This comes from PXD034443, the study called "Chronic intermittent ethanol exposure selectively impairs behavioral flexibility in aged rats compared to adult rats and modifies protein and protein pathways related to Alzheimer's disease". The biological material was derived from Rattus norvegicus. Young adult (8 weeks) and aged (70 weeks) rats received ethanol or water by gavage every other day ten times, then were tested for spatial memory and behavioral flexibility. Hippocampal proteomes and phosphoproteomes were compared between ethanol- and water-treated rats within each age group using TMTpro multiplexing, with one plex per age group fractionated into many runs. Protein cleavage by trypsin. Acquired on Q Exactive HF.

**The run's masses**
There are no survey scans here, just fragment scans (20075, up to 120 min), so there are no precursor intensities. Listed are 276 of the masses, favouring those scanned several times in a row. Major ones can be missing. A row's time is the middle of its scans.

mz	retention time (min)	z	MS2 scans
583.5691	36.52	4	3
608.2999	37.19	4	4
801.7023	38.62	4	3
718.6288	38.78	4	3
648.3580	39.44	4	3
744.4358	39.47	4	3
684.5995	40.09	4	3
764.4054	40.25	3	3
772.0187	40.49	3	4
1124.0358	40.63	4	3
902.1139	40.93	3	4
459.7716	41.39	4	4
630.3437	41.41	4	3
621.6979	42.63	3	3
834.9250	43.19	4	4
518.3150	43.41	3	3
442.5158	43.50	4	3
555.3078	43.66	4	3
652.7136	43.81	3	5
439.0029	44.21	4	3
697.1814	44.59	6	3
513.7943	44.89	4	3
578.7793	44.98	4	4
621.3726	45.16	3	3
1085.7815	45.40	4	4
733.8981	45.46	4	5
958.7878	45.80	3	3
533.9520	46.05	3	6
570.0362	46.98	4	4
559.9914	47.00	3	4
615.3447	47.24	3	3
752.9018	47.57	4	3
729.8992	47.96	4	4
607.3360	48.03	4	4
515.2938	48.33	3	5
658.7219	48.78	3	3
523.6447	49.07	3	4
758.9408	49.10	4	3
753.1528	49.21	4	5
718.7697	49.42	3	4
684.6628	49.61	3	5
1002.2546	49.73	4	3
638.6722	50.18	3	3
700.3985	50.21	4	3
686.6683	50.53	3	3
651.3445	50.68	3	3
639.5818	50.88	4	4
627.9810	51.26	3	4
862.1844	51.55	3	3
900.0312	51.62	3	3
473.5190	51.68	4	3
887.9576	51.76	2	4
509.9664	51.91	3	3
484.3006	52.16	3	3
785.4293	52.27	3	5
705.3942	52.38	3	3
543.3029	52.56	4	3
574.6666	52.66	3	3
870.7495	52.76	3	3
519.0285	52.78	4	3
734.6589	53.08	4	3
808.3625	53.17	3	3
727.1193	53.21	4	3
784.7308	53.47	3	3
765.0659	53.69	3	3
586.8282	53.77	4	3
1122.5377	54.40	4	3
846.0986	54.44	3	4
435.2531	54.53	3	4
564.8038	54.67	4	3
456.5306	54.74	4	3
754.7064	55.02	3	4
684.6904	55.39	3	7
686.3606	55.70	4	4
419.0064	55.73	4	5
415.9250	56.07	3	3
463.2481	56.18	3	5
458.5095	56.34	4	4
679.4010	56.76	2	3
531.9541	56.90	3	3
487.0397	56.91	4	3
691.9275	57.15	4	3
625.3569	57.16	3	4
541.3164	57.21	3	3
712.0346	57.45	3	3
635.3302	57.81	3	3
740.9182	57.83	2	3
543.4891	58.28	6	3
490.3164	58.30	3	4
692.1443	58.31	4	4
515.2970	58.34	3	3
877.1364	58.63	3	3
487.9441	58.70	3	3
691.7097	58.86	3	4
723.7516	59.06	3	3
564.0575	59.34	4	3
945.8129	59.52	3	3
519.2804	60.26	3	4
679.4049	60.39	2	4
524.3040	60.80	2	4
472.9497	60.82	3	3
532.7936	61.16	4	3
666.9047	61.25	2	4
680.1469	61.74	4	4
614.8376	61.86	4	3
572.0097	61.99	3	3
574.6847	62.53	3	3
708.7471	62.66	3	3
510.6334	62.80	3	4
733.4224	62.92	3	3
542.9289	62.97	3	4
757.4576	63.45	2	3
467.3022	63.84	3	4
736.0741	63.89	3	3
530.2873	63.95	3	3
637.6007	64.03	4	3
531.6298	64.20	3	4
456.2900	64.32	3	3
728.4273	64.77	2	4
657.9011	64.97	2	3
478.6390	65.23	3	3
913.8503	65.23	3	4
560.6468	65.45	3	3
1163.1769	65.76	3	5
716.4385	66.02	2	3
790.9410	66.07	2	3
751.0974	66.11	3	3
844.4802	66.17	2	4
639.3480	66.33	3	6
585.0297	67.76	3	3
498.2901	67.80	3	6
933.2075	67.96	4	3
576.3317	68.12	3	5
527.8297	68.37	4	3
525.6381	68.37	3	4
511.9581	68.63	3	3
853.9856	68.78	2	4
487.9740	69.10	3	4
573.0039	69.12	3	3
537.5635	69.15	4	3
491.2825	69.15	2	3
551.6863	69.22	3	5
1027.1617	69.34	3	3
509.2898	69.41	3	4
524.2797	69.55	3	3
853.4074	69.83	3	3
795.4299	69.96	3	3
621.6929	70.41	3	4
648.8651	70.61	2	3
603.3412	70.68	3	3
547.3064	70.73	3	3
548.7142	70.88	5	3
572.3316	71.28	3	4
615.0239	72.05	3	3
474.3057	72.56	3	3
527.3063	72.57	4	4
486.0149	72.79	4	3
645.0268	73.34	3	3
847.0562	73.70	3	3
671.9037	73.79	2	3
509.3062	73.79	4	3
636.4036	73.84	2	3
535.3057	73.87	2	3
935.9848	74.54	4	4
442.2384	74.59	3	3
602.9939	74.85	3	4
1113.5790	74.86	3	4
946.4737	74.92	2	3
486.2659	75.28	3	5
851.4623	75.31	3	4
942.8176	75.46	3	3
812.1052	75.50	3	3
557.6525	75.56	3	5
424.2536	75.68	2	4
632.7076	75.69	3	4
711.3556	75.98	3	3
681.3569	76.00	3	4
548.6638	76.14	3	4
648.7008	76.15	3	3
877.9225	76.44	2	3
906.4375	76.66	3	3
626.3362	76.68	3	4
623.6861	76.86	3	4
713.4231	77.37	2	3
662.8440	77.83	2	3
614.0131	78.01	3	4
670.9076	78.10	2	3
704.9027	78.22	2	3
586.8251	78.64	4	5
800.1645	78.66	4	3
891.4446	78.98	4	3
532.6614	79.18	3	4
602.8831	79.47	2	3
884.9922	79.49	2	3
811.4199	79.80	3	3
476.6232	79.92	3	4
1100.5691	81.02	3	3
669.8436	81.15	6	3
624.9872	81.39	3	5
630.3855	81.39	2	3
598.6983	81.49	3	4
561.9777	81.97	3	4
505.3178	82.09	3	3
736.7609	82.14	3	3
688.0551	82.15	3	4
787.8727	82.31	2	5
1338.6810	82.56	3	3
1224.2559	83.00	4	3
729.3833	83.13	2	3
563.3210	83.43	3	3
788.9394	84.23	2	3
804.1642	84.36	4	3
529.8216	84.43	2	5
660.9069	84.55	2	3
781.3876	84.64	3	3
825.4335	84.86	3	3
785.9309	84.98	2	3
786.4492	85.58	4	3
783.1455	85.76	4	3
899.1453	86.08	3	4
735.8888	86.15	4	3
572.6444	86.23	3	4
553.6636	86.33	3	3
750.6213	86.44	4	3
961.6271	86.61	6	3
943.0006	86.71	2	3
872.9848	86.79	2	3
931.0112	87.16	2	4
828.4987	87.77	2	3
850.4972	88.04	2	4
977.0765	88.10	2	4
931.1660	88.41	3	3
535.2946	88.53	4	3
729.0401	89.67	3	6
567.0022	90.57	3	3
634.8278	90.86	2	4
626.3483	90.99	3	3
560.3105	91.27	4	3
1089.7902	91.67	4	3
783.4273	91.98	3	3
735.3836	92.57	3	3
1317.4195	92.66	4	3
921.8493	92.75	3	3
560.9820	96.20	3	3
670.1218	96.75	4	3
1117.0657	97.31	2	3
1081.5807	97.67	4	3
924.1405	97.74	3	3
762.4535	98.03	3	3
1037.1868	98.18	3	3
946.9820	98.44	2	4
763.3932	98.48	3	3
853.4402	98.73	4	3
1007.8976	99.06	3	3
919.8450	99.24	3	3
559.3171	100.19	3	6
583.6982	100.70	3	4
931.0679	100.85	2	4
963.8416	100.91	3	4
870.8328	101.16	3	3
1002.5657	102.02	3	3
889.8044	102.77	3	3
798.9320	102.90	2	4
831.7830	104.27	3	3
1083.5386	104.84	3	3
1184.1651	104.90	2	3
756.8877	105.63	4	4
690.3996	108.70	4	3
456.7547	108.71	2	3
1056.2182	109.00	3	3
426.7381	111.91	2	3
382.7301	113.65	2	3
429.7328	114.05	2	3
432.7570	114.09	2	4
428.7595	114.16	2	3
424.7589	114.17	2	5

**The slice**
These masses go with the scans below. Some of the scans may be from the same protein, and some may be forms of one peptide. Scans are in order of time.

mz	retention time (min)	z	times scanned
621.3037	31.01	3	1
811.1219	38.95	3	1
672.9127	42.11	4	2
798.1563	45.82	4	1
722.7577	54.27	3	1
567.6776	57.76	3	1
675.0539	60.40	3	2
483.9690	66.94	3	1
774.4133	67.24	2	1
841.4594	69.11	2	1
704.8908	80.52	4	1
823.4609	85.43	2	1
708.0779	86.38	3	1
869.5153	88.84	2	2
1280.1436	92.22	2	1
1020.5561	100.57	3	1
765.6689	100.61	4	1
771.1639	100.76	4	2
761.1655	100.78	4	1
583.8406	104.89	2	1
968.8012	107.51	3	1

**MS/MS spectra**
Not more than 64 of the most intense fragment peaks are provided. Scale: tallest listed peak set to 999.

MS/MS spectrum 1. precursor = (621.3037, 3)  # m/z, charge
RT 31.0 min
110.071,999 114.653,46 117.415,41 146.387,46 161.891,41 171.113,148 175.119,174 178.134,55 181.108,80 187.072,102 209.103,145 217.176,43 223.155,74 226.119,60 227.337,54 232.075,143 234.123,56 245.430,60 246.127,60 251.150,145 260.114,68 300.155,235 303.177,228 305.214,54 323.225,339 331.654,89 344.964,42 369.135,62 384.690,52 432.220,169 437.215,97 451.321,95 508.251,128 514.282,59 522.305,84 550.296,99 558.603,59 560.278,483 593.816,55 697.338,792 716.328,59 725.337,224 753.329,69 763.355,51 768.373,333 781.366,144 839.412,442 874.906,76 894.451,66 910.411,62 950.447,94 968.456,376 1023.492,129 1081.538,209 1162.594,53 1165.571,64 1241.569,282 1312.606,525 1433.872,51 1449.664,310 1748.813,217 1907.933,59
Putative IDs:
1. IGELHAC(+57.02)IEAAHQEQR (very strong, 99%)
Protein: Nuclear mitotic apparatus protein 1 (Numa1, F1LW91)
Fragment matches: immonium H at 110.07, b2 at 171.11, y1 at 175.12, int(HA-CO) at 181.11, int(GE) at 187.07, int(HA) at 209.10, int(LH-CO) at 223.16, int(AC(+57.02)) at 232.08, int(LH) at 251.15, b3 at 300.16, y2 at 303.18, int(HAC(+57.02)) at 369.14, y6^2+ at 384.69, y3 at 432.22, int(GELH) at 437.22, a5 at 522.31, b5 at 550.30, y4 at 560.28, y5 at 697.34, y12-H2O^2+ at 716.33, y12^2+ at 725.34, b7-H2O at 763.36, y6 at 768.37, b7 at 781.37, y7 at 839.41, y15^2+ at 874.91, b8 at 894.45, y8-H2O at 950.45, y8 at 968.46, b9 at 1023.49, y9 at 1081.54, b11 at 1165.57, y10 at 1241.57, y11 at 1312.61, y12 at 1449.66, y15 at 1748.81

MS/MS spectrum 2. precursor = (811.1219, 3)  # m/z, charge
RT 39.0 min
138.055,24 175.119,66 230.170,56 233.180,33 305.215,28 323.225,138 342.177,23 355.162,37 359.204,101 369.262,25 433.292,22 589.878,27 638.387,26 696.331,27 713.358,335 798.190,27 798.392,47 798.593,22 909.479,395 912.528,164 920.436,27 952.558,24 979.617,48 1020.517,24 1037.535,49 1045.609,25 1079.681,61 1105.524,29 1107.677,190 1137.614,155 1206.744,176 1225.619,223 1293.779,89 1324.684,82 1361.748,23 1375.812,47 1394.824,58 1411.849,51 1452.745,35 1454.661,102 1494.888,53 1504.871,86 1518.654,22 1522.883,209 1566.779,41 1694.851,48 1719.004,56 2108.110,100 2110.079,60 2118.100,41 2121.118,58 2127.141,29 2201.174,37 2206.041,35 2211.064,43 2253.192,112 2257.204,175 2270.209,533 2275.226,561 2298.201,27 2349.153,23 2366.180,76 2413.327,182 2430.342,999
Putative IDs:
1. (+304.21)-K(+304.21)QNQVSTQPVPQEPSR (very strong, 99%)
Protein: Catenin delta 2 (Ctnnd2, F1M787)
Fragment matches: y1 at 175.12, whole tag at 305.22, y3-NH3 at 342.18, int(PQE) at 355.16, y3 at 359.20, b1^2+ at 369.26, b2^2+ at 433.29, b6-H2O^2+ at 638.39, y6-NH3 at 696.33, y6 at 713.36, y8 at 909.48, b3 at 979.62, y9-NH3 at 1020.52, y9 at 1037.54, a4 at 1079.68, b4 at 1107.68, b5 at 1206.74, y11 at 1225.62, b6 at 1293.78, y12 at 1324.68, b7 at 1394.82, y13 at 1452.75, a8 at 1494.89, b8-H2O at 1504.87, b8 at 1522.88, y14 at 1566.78, y15 at 1694.85, b10 at 1719.00

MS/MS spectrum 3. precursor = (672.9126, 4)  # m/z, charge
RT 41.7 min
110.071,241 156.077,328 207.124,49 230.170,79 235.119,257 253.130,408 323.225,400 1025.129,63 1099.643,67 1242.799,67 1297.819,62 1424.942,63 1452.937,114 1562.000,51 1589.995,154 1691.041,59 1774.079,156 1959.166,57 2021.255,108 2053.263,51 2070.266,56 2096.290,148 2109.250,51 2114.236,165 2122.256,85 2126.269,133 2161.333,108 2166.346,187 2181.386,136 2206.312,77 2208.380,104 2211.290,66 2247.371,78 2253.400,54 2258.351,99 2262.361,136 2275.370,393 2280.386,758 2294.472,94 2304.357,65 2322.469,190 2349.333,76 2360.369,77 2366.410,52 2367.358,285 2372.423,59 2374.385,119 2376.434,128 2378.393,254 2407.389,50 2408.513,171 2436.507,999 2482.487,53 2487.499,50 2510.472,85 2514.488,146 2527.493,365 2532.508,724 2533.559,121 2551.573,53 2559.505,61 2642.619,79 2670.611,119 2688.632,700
Putative IDs: no reliable match

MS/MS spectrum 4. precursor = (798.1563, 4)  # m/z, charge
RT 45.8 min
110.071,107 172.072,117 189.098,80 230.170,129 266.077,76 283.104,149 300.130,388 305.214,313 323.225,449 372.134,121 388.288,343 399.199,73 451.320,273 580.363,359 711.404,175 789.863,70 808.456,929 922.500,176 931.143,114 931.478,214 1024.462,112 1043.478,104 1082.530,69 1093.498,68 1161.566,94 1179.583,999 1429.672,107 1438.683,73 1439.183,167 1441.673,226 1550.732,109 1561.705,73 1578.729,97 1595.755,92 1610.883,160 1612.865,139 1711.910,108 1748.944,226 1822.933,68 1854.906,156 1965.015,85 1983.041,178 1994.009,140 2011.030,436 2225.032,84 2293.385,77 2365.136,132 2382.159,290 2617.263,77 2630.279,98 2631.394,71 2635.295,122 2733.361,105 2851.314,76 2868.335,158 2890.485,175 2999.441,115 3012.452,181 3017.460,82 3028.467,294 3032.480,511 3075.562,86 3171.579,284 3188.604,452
Putative IDs:
1. (+304.21)-NGQVC(+57.02)FSTQDHK(+304.21)PC(+57.02)NPMEK(+304.21) (very strong, 99%)
Protein: Protein phosphatase 1B (Ppm1b, P35815)
Fragment matches: immonium H at 110.07, whole tag at 305.21, int(PC(+57.02)N) at 372.13, y1 at 451.32, y2 at 580.36, y3 at 711.40, b11^2+ at 789.86, y4 at 808.46, y5 at 922.50, y6 at 1082.53, y7-H2O at 1161.57, y7 at 1179.58, b10 at 1441.67, a11 at 1550.73, b11-NH3 at 1561.71, b11 at 1578.73, y9 at 1748.94, a12 at 1983.04, b12-NH3 at 1994.01, b12 at 2011.03, b15-NH3 at 2365.14, b15 at 2382.16

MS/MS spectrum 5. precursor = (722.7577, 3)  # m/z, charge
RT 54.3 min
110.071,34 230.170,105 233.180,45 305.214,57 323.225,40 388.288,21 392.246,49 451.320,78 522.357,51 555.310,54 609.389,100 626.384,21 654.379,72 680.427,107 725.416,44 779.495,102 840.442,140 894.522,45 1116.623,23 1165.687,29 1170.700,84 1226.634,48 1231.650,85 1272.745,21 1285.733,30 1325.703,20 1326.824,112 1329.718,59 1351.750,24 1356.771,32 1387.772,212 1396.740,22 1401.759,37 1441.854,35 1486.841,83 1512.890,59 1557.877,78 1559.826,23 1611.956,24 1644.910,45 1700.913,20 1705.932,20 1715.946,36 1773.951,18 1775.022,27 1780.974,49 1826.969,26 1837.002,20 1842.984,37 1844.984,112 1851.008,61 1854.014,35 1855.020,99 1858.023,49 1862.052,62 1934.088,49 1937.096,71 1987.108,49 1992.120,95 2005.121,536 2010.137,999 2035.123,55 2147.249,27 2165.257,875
Putative IDs:
1. (+304.21)-SYVADK(+304.21)DVASAK(+304.21) (very strong, 99%)
Protein: Leucine-rich PPR motif-containing protein, mitochondrial (Lrpprc, Q5SGE0)
Fragment matches: whole tag at 305.21, b1 at 392.25, y1 at 451.32, y2 at 522.36, b2 at 555.31, y3 at 609.39, a3 at 626.38, b3 at 654.38, y4 at 680.43, b4 at 725.42, y5 at 779.50, b5 at 840.44, y6 at 894.52, b6 at 1272.75, y7 at 1326.82, b7 at 1387.77, y8 at 1441.85, b8 at 1486.84, y9 at 1512.89, b9 at 1557.88, y10 at 1611.96, b10 at 1644.91, b11 at 1715.95, y11 at 1775.02

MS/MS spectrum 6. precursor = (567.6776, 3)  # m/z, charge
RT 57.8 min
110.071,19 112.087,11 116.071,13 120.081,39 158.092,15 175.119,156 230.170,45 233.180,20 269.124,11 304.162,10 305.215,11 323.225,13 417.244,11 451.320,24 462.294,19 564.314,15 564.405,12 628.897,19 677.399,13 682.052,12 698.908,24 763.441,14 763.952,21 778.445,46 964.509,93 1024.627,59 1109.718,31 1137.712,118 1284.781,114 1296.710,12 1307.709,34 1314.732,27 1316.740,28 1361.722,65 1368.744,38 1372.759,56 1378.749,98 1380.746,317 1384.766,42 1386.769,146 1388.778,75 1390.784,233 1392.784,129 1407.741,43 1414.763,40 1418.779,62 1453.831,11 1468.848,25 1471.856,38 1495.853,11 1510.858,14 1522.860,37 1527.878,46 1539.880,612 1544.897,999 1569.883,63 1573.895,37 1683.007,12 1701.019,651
Putative IDs:
1. (+304.21)-K(+304.21)GETIFIER (strong, 90%)
Protein: Protein-lysine N-trimethyltransferase SMYD5 (Smyd5, D3ZII8)
Fragment matches: immonium R-NH3 at 112.09, immonium F at 120.08, y1-NH3 at 158.09, y1 at 175.12, y2 at 304.16, whole tag at 305.22, y3 at 417.24, b3^2+ at 462.29, y4 at 564.31, y5 at 677.40, b8^2+ at 763.95, y6 at 778.45, y8 at 964.51, b4 at 1024.63, a5 at 1109.72, b5 at 1137.71, b6 at 1284.78, p at 1701.02

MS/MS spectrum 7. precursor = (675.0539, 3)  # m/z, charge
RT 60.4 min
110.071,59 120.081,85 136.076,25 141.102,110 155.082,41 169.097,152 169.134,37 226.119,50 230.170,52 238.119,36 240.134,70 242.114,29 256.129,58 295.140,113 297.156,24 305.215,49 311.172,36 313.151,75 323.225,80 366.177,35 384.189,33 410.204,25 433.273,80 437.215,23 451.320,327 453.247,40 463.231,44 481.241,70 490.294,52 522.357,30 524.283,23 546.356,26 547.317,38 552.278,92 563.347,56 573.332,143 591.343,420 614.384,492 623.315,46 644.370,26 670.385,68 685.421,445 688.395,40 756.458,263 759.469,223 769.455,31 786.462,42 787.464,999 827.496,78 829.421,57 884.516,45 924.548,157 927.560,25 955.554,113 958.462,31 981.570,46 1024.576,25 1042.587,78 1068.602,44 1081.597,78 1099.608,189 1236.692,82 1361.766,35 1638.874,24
Putative IDs:
1. (+304.21)-QGTPVPASGPAAAYK(+304.21) (very strong, 99%)
Protein: Voltage-dependent R-type calcium channel subunit alpha (Cacna1e, A0ABK0L5J5)
Fragment matches: immonium Y at 136.08, int(PA-CO) at 141.10, int(GP) at 155.08, int(PA) at 169.10, int(GPA) at 226.12, int(GTP-H2O) at 238.12, int(PAA) at 240.13, int(SGP) at 242.11, int(GTP) at 256.13, int(GPAA) at 297.16, whole tag at 305.22, int(PAAA) at 311.17, int(PASG) at 313.15, int(PASGP) at 410.20, b1 at 433.27, y1 at 451.32, int(PASGPA) at 481.24, b2 at 490.29, a3 at 563.35, b3-H2O at 573.33, b3 at 591.34, y2 at 614.38, b4-H2O at 670.39, y3 at 685.42, b4 at 688.40, y4 at 756.46, a5 at 759.47, b5-H2O at 769.46, b5 at 787.46, y5 at 827.50, b6 at 884.52, y6 at 924.55, a7 at 927.56, b7 at 955.55, y7 at 981.57, b8-H2O at 1024.58, b8 at 1042.59, y8 at 1068.60, b9-H2O at 1081.60, b9 at 1099.61, y10 at 1236.69

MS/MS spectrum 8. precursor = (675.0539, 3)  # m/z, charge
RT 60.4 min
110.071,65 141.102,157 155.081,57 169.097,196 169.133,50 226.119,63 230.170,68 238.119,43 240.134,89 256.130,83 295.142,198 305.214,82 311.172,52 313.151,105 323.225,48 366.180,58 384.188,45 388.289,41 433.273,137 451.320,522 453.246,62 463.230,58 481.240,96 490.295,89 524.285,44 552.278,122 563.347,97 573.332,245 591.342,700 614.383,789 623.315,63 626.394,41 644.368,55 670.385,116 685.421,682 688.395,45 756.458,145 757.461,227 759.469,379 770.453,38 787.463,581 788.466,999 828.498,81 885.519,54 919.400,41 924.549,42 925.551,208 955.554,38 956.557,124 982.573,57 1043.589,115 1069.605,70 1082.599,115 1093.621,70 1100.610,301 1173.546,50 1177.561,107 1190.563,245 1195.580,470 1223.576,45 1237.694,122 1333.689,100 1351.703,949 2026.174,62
Same precursor as scan 7 and at about the same time. Recurring here: scan 7's b4, b5, b7, y1, y2, y3, y4 and y6.
Putative IDs:
1. (+304.21)-QGTPVPASGPAAAYK(+304.21) (very strong, 99%)
Protein: Voltage-dependent R-type calcium channel subunit alpha (Cacna1e, A0ABK0L5J5)
Fragment matches: int(GPA) at 226.12, int(GTP-H2O) at 238.12, int(PAA) at 240.13, int(GTP) at 256.13, whole tag at 305.21, int(PAAA) at 311.17, int(PASG) at 313.15, b1 at 433.27, y1 at 451.32, int(PASGPA) at 481.24, b2 at 490.30, a3 at 563.35, b3-H2O at 573.33, b3 at 591.34, y2 at 614.38, b4-H2O at 670.39, y3 at 685.42, b4 at 688.40, y4 at 756.46, a5 at 759.47, b5 at 787.46, y6 at 924.55, b7 at 955.55

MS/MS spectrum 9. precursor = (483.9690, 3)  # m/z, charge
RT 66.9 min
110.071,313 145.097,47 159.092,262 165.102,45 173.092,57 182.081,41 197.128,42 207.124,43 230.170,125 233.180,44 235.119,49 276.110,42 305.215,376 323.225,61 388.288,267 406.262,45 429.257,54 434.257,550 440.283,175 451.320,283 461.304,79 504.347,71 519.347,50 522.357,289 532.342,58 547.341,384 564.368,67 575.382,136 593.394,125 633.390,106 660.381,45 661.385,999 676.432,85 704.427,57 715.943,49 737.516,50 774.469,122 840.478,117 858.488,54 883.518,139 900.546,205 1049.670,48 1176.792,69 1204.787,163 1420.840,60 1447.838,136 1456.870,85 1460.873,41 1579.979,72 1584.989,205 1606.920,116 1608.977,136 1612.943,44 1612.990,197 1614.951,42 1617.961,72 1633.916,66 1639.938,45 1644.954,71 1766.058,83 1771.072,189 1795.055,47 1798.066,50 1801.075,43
Putative IDs:
1. (+304.21)-ELNIT(-18.01)AAK(+304.21) (strong, 90%)
Protein: Small ribosomal subunit protein eS7 (Rps7, P62083)
Fragment matches: whole tag at 305.22, a1 at 406.26, b1 at 434.26, y1 at 451.32, y2-H2O at 504.35, a2 at 519.35, y2 at 522.36, b2 at 547.34, y3-H2O at 575.38, y3 at 593.39, a3 at 633.39, b3 at 661.39, y4 at 676.43, b4 at 774.47, b5-NH3 at 840.48

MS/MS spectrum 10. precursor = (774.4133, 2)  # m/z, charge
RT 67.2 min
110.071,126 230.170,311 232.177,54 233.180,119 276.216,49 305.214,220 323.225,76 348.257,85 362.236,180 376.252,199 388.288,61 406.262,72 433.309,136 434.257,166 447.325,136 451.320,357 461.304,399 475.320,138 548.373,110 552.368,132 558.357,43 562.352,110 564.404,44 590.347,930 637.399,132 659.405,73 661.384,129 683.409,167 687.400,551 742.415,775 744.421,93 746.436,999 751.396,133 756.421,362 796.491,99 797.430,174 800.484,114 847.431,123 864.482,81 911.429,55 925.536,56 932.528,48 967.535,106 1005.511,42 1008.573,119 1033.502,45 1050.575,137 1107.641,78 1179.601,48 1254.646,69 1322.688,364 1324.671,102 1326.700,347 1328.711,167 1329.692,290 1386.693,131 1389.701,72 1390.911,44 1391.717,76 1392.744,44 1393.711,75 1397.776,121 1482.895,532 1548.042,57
Putative IDs:
1. (+304.21)-EM(+15.99)GLC(+57.02)WK(+304.21) (strong, 90%)
Protein: N-acylneuraminate cytidylyltransferase (Cmas, P69060)
Fragment matches: whole tag at 305.21, a1 at 406.26, y1-H2O at 433.31, b1 at 434.26, y1 at 451.32, y2 at 637.40, b4-CH4SO at 687.40, p-CH4SO^2+ at 742.42, b4 at 751.40, y3 at 797.43, b5-CH4SO at 847.43, b5 at 911.43, y5 at 967.54, b6-CH4SO at 1033.50, y6-CH4SO at 1050.58
Further peaks fit a co-eluting peptide: (+304.21)-AVM(+15.99)EIMTK(+304.21) (2+), giving b2 at 475.32, y2 at 552.37, y3 at 683.41, y4 at 796.49, b5 at 864.48, y5 at 925.54

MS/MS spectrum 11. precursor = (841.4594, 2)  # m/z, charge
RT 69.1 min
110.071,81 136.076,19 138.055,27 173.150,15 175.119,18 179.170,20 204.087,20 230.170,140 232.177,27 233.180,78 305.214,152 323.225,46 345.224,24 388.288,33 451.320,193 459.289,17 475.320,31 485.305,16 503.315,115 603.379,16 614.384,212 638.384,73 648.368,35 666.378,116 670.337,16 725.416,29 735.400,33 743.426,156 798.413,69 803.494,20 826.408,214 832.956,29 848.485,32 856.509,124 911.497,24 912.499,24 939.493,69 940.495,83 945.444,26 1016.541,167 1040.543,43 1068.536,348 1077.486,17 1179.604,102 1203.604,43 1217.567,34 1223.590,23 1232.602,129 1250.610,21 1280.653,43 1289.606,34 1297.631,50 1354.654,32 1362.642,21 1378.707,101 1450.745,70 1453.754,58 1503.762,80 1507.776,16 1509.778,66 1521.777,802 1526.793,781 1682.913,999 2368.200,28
Putative IDs:
1. (+304.21)-PTYC(+57.02)LEYK(+304.21) (very strong, 99%)
Protein: Glycerophosphocholine cholinephosphodiesterase ENPP6 (Enpp6, B0BND0)
Fragment matches: immonium Y at 136.08, whole tag at 305.21, y1 at 451.32, a2 at 475.32, b2-H2O at 485.31, b2 at 503.32, y2 at 614.38, a3 at 638.38, b3-H2O at 648.37, b3 at 666.38, y3-H2O at 725.42, y3 at 743.43, a4 at 798.41, b4 at 826.41, y4 at 856.51, a5 at 911.50, a5 isotope at 912.50, b5 at 939.49, y5 at 1016.54, a6 at 1040.54, b6 at 1068.54, y6 at 1179.60, y7 at 1280.65

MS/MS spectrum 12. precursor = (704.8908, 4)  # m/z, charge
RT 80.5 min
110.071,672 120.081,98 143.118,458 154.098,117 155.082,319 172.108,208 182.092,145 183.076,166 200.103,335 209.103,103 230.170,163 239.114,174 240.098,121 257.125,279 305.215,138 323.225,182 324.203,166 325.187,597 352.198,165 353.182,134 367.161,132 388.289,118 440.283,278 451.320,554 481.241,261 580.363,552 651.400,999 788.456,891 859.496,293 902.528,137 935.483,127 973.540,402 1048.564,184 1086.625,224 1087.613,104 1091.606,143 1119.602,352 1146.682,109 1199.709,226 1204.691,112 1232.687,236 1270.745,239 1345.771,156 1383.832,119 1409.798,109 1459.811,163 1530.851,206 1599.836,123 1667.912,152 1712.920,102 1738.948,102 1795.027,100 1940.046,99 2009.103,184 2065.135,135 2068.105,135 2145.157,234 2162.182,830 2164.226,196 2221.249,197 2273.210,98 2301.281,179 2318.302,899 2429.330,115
Putative IDs:
1. (+304.21)-QAGIEPGPDTYLALLNAHAEK(+304.21) (very strong, 99%)
Protein: Leucine-rich PPR motif-containing protein, mitochondrial (Lrpprc, Q5SGE0)
Fragment matches: immonium H at 110.07, int(PG) at 155.08, int(AH) at 209.10, whole tag at 305.22, y6^3+ at 325.19, int(PGPD) at 367.16, y1 at 451.32, y2 at 580.36, y3 at 651.40, y4 at 788.46, y5 at 859.50, y6 at 973.54, y7 at 1086.63, y18-H2O^2+ at 1119.60, y8 at 1199.71, y9 at 1270.75, y10 at 1383.83, b13-H2O at 1599.84, b14-H2O at 1712.92, b16-H2O at 1940.05

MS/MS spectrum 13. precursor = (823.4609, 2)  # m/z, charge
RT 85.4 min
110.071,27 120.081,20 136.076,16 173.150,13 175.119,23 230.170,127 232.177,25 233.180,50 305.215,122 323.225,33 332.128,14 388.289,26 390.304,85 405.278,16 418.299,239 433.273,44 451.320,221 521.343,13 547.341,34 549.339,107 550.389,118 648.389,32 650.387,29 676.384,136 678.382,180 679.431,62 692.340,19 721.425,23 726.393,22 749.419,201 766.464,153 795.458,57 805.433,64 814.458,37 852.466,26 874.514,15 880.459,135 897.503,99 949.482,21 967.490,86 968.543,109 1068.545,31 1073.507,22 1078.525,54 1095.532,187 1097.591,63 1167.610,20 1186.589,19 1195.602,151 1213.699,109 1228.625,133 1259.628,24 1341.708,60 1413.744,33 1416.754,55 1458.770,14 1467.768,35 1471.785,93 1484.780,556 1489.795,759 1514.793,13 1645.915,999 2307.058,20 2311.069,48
Putative IDs:
1. (+304.21)-LMEAMSEVK(+304.21) (very strong, 99%)
Protein: Vacuolar protein sorting-associated protein 33B (Vps33b, Q63616)
Fragment matches: whole tag at 305.22, int(MEA) at 332.13, a1 at 390.30, b1 at 418.30, y1 at 451.32, a2 at 521.34, b2 at 549.34, y2 at 550.39, a3 at 650.39, b3 at 678.38, y3 at 679.43, a4 at 721.43, b4 at 749.42, y4 at 766.46, p-H2O^2+ at 814.46, a5 at 852.47, b5 at 880.46, y5 at 897.50, b6-H2O at 949.48, b6 at 967.49, y6 at 968.54, b7-H2O at 1078.53, y7 at 1097.59, a8 at 1167.61, b8 at 1195.60, y8 at 1228.63, p at 1645.92

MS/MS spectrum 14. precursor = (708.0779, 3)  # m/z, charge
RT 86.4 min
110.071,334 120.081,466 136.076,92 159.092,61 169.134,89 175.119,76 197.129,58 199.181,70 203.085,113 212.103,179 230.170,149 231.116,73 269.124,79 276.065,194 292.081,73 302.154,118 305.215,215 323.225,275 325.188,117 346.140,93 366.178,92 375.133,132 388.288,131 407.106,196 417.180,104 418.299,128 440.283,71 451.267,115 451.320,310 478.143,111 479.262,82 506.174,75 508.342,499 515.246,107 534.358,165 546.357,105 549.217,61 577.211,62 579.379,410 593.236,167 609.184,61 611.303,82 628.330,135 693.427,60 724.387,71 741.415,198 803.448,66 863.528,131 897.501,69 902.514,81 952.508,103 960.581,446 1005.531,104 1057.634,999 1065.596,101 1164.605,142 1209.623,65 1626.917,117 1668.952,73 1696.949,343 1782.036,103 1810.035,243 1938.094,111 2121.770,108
Putative IDs:
1. ILSAENIPNLPPGGGLAGK(+304.21) (very strong, 99%)
Protein: Protein phosphatase 1B (Ppm1b, P35815)
Fragment matches: a2 at 199.18, int(PGG) at 212.10, int(PGGG) at 269.12, whole tag at 305.22, int(NIP) at 325.19, int(PPGGG) at 366.18, y1 at 451.32, int(PPGGGL) at 479.26, y2 at 508.34, y3 at 579.38, b6-NH3 at 611.30, b6 at 628.33, b7-NH3 at 724.39, b7 at 741.42, y7 at 863.53, b9 at 952.51, y8 at 960.58, y9 at 1057.63, b10 at 1065.60

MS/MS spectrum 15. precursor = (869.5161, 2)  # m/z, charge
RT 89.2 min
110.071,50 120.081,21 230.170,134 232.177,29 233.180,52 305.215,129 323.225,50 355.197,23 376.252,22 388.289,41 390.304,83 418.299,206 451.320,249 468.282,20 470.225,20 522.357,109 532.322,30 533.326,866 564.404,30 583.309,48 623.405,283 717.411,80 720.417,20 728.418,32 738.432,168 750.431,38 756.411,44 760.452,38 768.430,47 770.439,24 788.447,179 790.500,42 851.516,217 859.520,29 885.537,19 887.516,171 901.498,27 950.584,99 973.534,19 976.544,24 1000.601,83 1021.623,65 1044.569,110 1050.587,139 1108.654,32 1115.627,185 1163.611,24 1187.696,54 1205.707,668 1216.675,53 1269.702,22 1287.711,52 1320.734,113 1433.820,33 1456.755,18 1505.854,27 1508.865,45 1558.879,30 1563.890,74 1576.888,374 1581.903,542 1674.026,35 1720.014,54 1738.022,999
Putative IDs:
1. (+304.21)-LDPSAVLDTAK(+304.21) (very strong, 99%)
Protein: Leucine-rich PPR motif-containing protein, mitochondrial (Lrpprc, Q5SGE0)
Fragment matches: whole tag at 305.22, int(PSAV) at 355.20, a1 at 390.30, b1 at 418.30, y1 at 451.32, int(PSAVL) at 468.28, y2 at 522.36, b2 at 533.33, int(PSAVLD) at 583.31, y3 at 623.41, b4 at 717.41, y4-H2O at 720.42, y4 at 738.43, a5 at 760.45, b5-H2O at 770.44, b5 at 788.45, y5 at 851.52, a6 at 859.52, b6 at 887.52, y6 at 950.58, b7 at 1000.60, y7 at 1021.62, y8 at 1108.65, b8 at 1115.63, y9-H2O at 1187.70, y9 at 1205.71, b9 at 1216.68, b10-H2O at 1269.70, b10 at 1287.71, y10 at 1320.73, p at 1738.02

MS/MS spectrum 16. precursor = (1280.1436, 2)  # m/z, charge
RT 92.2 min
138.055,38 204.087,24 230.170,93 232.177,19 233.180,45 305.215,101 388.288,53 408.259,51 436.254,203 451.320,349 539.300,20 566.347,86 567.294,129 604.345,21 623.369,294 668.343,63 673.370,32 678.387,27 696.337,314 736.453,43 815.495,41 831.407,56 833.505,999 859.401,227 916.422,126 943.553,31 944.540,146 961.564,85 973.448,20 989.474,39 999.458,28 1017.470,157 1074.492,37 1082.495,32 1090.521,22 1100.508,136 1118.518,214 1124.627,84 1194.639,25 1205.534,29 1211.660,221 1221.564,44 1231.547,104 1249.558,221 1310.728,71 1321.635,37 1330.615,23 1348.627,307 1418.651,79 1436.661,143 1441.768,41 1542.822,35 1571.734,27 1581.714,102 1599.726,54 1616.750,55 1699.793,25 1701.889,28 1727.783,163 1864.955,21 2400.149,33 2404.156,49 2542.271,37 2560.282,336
Putative IDs:
1. (+304.21)-MMEYGTTMVSYQPLGDK(+304.21) (very strong, 99%)
Protein: Glutamate decarboxylase 2 (Gad2, Q05683)
Fragment matches: whole tag at 305.22, a1 at 408.26, b1 at 436.25, y1 at 451.32, a2 at 539.30, y2 at 566.35, b2 at 567.29, y3 at 623.37, a3 at 668.34, b3 at 696.34, y4 at 736.45, y5-H2O at 815.50, a4 at 831.41, y5 at 833.51, b4 at 859.40, b5 at 916.42, y6-H2O at 943.55, y6-NH3 at 944.54, y6 at 961.56, a6 at 989.47, b6-H2O at 999.46, b6 at 1017.47, a7 at 1090.52, b7-H2O at 1100.51, b7 at 1118.52, y7 at 1124.63, y8-NH3 at 1194.64, y8 at 1211.66, a8 at 1221.56, b8-H2O at 1231.55, b8 at 1249.56, y9 at 1310.73, b9-H2O at 1330.62, b9 at 1348.63, y10 at 1441.77, y11 at 1542.82

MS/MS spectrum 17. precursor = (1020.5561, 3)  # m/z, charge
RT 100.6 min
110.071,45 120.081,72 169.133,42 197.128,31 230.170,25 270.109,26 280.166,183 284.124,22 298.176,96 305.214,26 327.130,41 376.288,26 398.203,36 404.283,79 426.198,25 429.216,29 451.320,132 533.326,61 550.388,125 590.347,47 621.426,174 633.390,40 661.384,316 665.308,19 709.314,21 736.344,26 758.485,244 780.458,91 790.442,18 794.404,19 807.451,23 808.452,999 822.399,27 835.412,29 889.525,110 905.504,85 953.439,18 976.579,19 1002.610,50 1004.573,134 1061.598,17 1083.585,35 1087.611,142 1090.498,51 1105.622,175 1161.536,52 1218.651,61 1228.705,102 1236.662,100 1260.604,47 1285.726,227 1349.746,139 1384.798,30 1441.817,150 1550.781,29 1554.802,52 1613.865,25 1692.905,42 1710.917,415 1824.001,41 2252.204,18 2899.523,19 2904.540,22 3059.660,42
Putative IDs:
1. (+304.21)-VEGAFPVTMLPGDGVGPELMHAVK(+304.21) (very strong, 99%)
Protein: Isocitrate dehydrogenase [NAD] subunit beta, mitochondrial (Idh3B, Q68FX0)
Fragment matches: immonium H at 110.07, immonium F at 120.08, int(PV-CO) at 169.13, int(PV) at 197.13, int(PGD) at 270.11, int(PVT-H2O) at 280.17, int(GPE) at 284.12, int(PVT) at 298.18, whole tag at 305.21, int(PGDG) at 327.13, a1 at 376.29, b1 at 404.28, int(PGDGV) at 426.20, int(PVTM) at 429.22, y1 at 451.32, b2 at 533.33, y2 at 550.39, b3 at 590.35, y3 at 621.43, a4 at 633.39, b4 at 661.38, y4 at 758.49, a5 at 780.46, b5-H2O at 790.44, b5 at 808.45, y5 at 889.53, b6 at 905.50, a7 at 976.58, y6 at 1002.61, b7 at 1004.57, b8-H2O at 1087.61, b8 at 1105.62, b9-H2O at 1218.65, y8 at 1228.71, b9 at 1236.66, y9 at 1285.73, b10 at 1349.75, y10 at 1384.80, y11 at 1441.82, y13 at 1613.87, y14-H2O at 1692.91, y14 at 1710.92, y15 at 1824.00, y19 at 2252.20, p at 3059.66

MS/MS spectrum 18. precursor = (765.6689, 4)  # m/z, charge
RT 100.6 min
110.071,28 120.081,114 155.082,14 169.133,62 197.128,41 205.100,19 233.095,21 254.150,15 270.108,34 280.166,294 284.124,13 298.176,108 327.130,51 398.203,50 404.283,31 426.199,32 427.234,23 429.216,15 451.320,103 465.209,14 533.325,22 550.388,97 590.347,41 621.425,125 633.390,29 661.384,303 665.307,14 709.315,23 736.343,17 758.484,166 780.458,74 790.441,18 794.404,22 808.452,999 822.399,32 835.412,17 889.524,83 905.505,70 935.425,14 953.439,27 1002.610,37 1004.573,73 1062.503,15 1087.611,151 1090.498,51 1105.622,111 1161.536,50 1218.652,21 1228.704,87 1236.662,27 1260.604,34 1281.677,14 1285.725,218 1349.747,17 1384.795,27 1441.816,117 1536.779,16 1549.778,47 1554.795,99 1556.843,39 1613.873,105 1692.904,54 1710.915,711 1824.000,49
Same neutral mass as scan 17, in a different charge state and at about the same time. Recurring here: that scan's y6, y8, y9, y10, y11, y13, y14 and y15.
Putative IDs:
1. (+304.21)-VEGAFPVTMLPGDGVGPELMHAVK(+304.21) (very strong, 99%)
Protein: Isocitrate dehydrogenase [NAD] subunit beta, mitochondrial (Idh3B, Q68FX0)
Fragment matches: immonium H at 110.07, immonium F at 120.08, int(PG) at 155.08, int(PV-CO) at 169.13, int(PV) at 197.13, int(TM-CO) at 205.10, int(TM) at 233.10, int(VGP) at 254.15, int(PGD) at 270.11, int(PVT-H2O) at 280.17, int(GPE) at 284.12, int(PVT) at 298.18, int(PGDG) at 327.13, b1 at 404.28, int(PGDGV) at 426.20, int(PVTM) at 429.22, y1 at 451.32, b2 at 533.33, y2 at 550.39, b3 at 590.35, y3 at 621.43, a4 at 633.39, b4 at 661.38, y4 at 758.48, a5 at 780.46, b5-H2O at 790.44, b5 at 808.45, y5 at 889.52, b6 at 905.51, y6 at 1002.61, b7 at 1004.57, b8-H2O at 1087.61, b8 at 1105.62, b9-H2O at 1218.65, y8 at 1228.70, b9 at 1236.66, y9 at 1285.73, b10 at 1349.75, y10 at 1384.80, y11 at 1441.82, y12 at 1556.84, y13 at 1613.87, y14-H2O at 1692.90, y14 at 1710.92, y15 at 1824.00

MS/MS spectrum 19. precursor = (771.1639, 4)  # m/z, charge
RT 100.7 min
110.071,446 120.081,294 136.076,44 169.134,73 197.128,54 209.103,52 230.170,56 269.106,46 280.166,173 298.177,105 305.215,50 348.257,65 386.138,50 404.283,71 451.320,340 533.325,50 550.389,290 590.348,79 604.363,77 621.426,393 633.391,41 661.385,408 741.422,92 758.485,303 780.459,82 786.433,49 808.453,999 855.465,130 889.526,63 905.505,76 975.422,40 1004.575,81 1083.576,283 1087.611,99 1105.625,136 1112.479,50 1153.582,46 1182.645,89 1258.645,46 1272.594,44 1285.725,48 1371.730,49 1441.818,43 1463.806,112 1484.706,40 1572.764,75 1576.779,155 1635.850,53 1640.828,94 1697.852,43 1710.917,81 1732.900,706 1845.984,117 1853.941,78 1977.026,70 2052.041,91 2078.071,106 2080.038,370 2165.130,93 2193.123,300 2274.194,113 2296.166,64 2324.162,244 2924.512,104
Relative to scan 18, the neutral mass is about 21.98 Da heavier. The peaks in common include scan 18's b8, y1, y2, y3, y4, y5, y9 and y11. Moved by the same mass: that scan's y13 to 1635.85, y14 to 1732.90, y15 to 1845.98.
Putative IDs:
1. (+304.21)-VEGAFPVTMLPGDGVGPELMHAVK(+304.21) with a sodium ion in place of a proton (+21.982 Da) (unlocalised) (strong, 90%)
Protein: Isocitrate dehydrogenase [NAD] subunit beta, mitochondrial (Idh3B, Q68FX0)
Fragment matches: immonium H at 110.07, immonium F at 120.08, int(PV-CO) at 169.13, int(PV) at 197.13, int(HA) at 209.10, int(MH) at 269.11, int(PVT-H2O) at 280.17, int(PVT) at 298.18, whole tag at 305.22, b1 at 404.28, y1 at 451.32, b2 at 533.33, y2 at 550.39, b3 at 590.35, y3 at 621.43, a4 at 633.39, b4 at 661.39, y4 at 758.49, a5 at 780.46, b5 at 808.45, y5 at 889.53, b6 at 905.51, b7 at 1004.58, b8-H2O at 1087.61, b8 at 1105.63, y9 at 1285.73, y11 at 1441.82, y13 at 1635.85, b13 at 1640.83, b14 at 1697.85, y14 at 1732.90, y15 at 1845.98, b16 at 1853.94, y16 at 1977.03, a18 at 2052.04, y17 at 2078.07, b18 at 2080.04, a19 at 2165.13, b19 at 2193.12, y19 at 2274.19, a20 at 2296.17, b20 at 2324.16

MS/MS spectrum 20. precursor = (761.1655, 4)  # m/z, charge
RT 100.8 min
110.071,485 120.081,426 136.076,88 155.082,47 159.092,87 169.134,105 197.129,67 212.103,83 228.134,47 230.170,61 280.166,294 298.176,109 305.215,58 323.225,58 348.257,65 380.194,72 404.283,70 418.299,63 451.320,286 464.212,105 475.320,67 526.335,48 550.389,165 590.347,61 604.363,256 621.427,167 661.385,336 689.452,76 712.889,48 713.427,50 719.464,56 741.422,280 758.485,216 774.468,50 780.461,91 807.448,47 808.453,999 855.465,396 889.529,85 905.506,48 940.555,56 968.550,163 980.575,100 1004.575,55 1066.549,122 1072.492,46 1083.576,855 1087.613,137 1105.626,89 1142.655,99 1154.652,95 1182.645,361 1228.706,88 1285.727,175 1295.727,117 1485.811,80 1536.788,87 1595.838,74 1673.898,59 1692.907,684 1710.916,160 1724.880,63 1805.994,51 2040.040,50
Putative IDs: unassigned

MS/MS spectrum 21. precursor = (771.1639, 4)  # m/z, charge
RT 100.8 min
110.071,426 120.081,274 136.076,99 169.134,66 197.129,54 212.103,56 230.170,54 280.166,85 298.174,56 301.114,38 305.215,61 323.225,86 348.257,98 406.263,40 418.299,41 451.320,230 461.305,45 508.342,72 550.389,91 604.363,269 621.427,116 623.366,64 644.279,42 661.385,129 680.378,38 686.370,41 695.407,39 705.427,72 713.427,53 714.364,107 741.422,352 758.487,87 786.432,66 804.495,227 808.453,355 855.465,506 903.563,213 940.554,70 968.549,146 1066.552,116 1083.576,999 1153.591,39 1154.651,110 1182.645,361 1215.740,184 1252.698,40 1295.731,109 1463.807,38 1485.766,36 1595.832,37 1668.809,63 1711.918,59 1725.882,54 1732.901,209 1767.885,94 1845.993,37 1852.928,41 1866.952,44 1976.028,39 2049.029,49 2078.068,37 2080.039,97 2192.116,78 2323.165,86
Putative IDs:
1. (+304.21)-VEGAFPVTMLPGDGVGPELMHAVK(+304.21) and a sodium ion in place of a proton (+21.982 Da), position not fixed by the fragments (weak, 40%)
Protein: Isocitrate dehydrogenase [NAD] subunit beta, mitochondrial (Idh3B, Q68FX0), if the peptide is right
Fragment matches: immonium H at 110.07, immonium F at 120.08, whole tag at 305.22, y1 at 451.32, y2 at 550.39, y3 at 621.43, b4 at 661.39, y4 at 758.49, b5 at 808.45, y11 at 1463.81, y14 at 1732.90, y15 at 1845.99, y17 at 2078.07, b18 at 2080.04

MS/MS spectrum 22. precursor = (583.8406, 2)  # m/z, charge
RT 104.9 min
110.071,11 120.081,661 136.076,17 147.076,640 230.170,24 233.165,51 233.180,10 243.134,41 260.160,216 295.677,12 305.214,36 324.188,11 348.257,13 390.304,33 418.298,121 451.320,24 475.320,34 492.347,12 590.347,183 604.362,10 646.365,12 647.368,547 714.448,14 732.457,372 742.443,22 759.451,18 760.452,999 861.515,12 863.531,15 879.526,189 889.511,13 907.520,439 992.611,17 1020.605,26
Putative IDs:
1. (+304.21)-LGDGLFLQ (very strong, 99%)
Protein: Isocitrate dehydrogenase [NAD] subunit beta, mitochondrial (Idh3B, Q68FX0) (or a close relative)
Fragment matches: immonium F at 120.08, y1 at 147.08, y2-NH3 at 243.13, y2 at 260.16, whole tag at 305.21, a1 at 390.30, b1 at 418.30, b2 at 475.32, b3 at 590.35, b4 at 647.37, a5 at 732.46, b5-H2O at 742.44, b5 at 760.45, a6 at 879.53, b6-H2O at 889.51, b6 at 907.52, a7 at 992.61, b7 at 1020.61

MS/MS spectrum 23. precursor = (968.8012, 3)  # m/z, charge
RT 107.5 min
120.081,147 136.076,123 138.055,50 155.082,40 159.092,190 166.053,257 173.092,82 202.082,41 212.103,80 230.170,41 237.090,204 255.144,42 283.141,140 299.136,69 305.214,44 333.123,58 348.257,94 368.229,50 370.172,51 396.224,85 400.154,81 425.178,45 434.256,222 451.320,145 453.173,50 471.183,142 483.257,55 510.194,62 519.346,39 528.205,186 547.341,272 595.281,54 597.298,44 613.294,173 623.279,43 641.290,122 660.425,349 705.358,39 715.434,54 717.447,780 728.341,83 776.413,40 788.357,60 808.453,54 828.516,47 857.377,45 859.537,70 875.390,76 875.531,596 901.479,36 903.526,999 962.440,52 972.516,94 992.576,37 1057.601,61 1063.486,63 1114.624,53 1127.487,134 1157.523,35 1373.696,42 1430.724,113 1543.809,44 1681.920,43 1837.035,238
Putative IDs:
1. (+304.21)-EIIGWPGGSGDGIFSPGGAISNMYAM(+15.99) (very strong, 99%)
Protein: Glutamate decarboxylase 2 (Gad2, Q05683)
Fragment matches: immonium F at 120.08, immonium Y at 136.08, int(PG) at 155.08, immonium W at 159.09, y1 at 166.05, y2-CH4SO at 173.09, int(SN) at 202.08, int(PGG) at 212.10, y2 at 237.09, int(PGGA) at 283.14, int(PGGS) at 299.14, whole tag at 305.21, int(SNM) at 333.12, int(PGGAI) at 396.22, y3 at 400.15, b1 at 434.26, int(PGGSGD) at 471.18, int(PGGAIS) at 483.26, a2 at 519.35, b2 at 547.34, b3 at 660.43, b4 at 717.45, a5 at 875.53, b5 at 903.53, b7 at 1057.60, y11-CH4SO at 1063.49, b8 at 1114.62, y11 at 1127.49, b11 at 1373.70, b12 at 1430.72, b13 at 1543.81

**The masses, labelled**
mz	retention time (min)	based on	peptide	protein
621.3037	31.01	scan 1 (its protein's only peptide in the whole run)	IGELHAC(+57.02)IEAAHQEQR	Numa1 (rests on one peptide)
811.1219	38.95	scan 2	(+304.21)-K(+304.21)QNQVSTQPVPQEPSR	Ctnnd2
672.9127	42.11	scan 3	not assigned	-
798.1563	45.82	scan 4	(+304.21)-NGQVC(+57.02)FSTQDHK(+304.21)PC(+57.02)NPMEK(+304.21)	Ppm1b
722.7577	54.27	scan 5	(+304.21)-SYVADK(+304.21)DVASAK(+304.21)	Lrpprc
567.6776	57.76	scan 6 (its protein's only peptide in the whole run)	(+304.21)-K(+304.21)GETIFIER	Smyd5 (rests on one peptide)
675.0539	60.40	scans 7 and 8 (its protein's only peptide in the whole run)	(+304.21)-QGTPVPASGPAAAYK(+304.21)	Cacna1e (rests on one peptide)
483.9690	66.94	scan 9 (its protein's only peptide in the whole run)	(+304.21)-ELNIT(-18.01)AAK(+304.21)	Rps7 (rests on one peptide)
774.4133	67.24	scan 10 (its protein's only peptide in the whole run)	(+304.21)-EM(+15.99)GLC(+57.02)WK(+304.21)	Cmas (rests on one peptide)
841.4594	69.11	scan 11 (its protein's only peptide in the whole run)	(+304.21)-PTYC(+57.02)LEYK(+304.21)	Enpp6 (rests on one peptide)
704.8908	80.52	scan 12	(+304.21)-QAGIEPGPDTYLALLNAHAEK(+304.21)	Lrpprc
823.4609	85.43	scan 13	(+304.21)-LMEAMSEVK(+304.21)	Vps33b
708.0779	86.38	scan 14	ILSAENIPNLPPGGGLAGK(+304.21)	Ppm1b
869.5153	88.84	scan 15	(+304.21)-LDPSAVLDTAK(+304.21)	Lrpprc
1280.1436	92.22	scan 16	(+304.21)-MMEYGTTMVSYQPLGDK(+304.21)	Gad2
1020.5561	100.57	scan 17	(+304.21)-VEGAFPVTMLPGDGVGPELMHAVK(+304.21)	Idh3B
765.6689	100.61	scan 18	(+304.21)-VEGAFPVTMLPGDGVGPELMHAVK(+304.21)	Idh3B
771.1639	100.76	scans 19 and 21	(+304.21)-VEGAFPVTMLPGDGVGPELMHAVK(+304.21) with a sodium ion in place of a proton (+21.982 Da); the site is not settled	Idh3B
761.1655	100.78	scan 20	not assigned	-
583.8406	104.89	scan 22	(+304.21)-LGDGLFLQ	Idh3B (or a close relative)
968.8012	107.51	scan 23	(+304.21)-EIIGWPGGSGDGIFSPGGAISNMYAM(+15.99)	Gad2

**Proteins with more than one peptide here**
- Scans 4 and 14: 2 peptides of Protein phosphatase 1B (Ppm1b, P35815). These scans cover residues 159-177 and 341-359 of its 390 residues.
- Scans 5, 12 and 15: 3 peptides of Leucine-rich PPR motif-containing protein, mitochondrial (Lrpprc, Q5SGE0). These scans cover residues 259-279, 739-749 and 1325-1336 of its 1392 residues.
- Scans 16 and 23: 2 peptides of Glutamate decarboxylase 2 (Gad2, Q05683). These scans cover residues 226-251 and 537-553 of its 585 residues.
- Scans 17, 18, 19 and 22: 2 peptides of Isocitrate dehydrogenase [NAD] subunit beta, mitochondrial (Idh3B, Q68FX0). These scans cover residues 45-68 and 224-231 of its 385 residues. 1 of the peptides could also come from a close relative. Scan 21 may belong here too.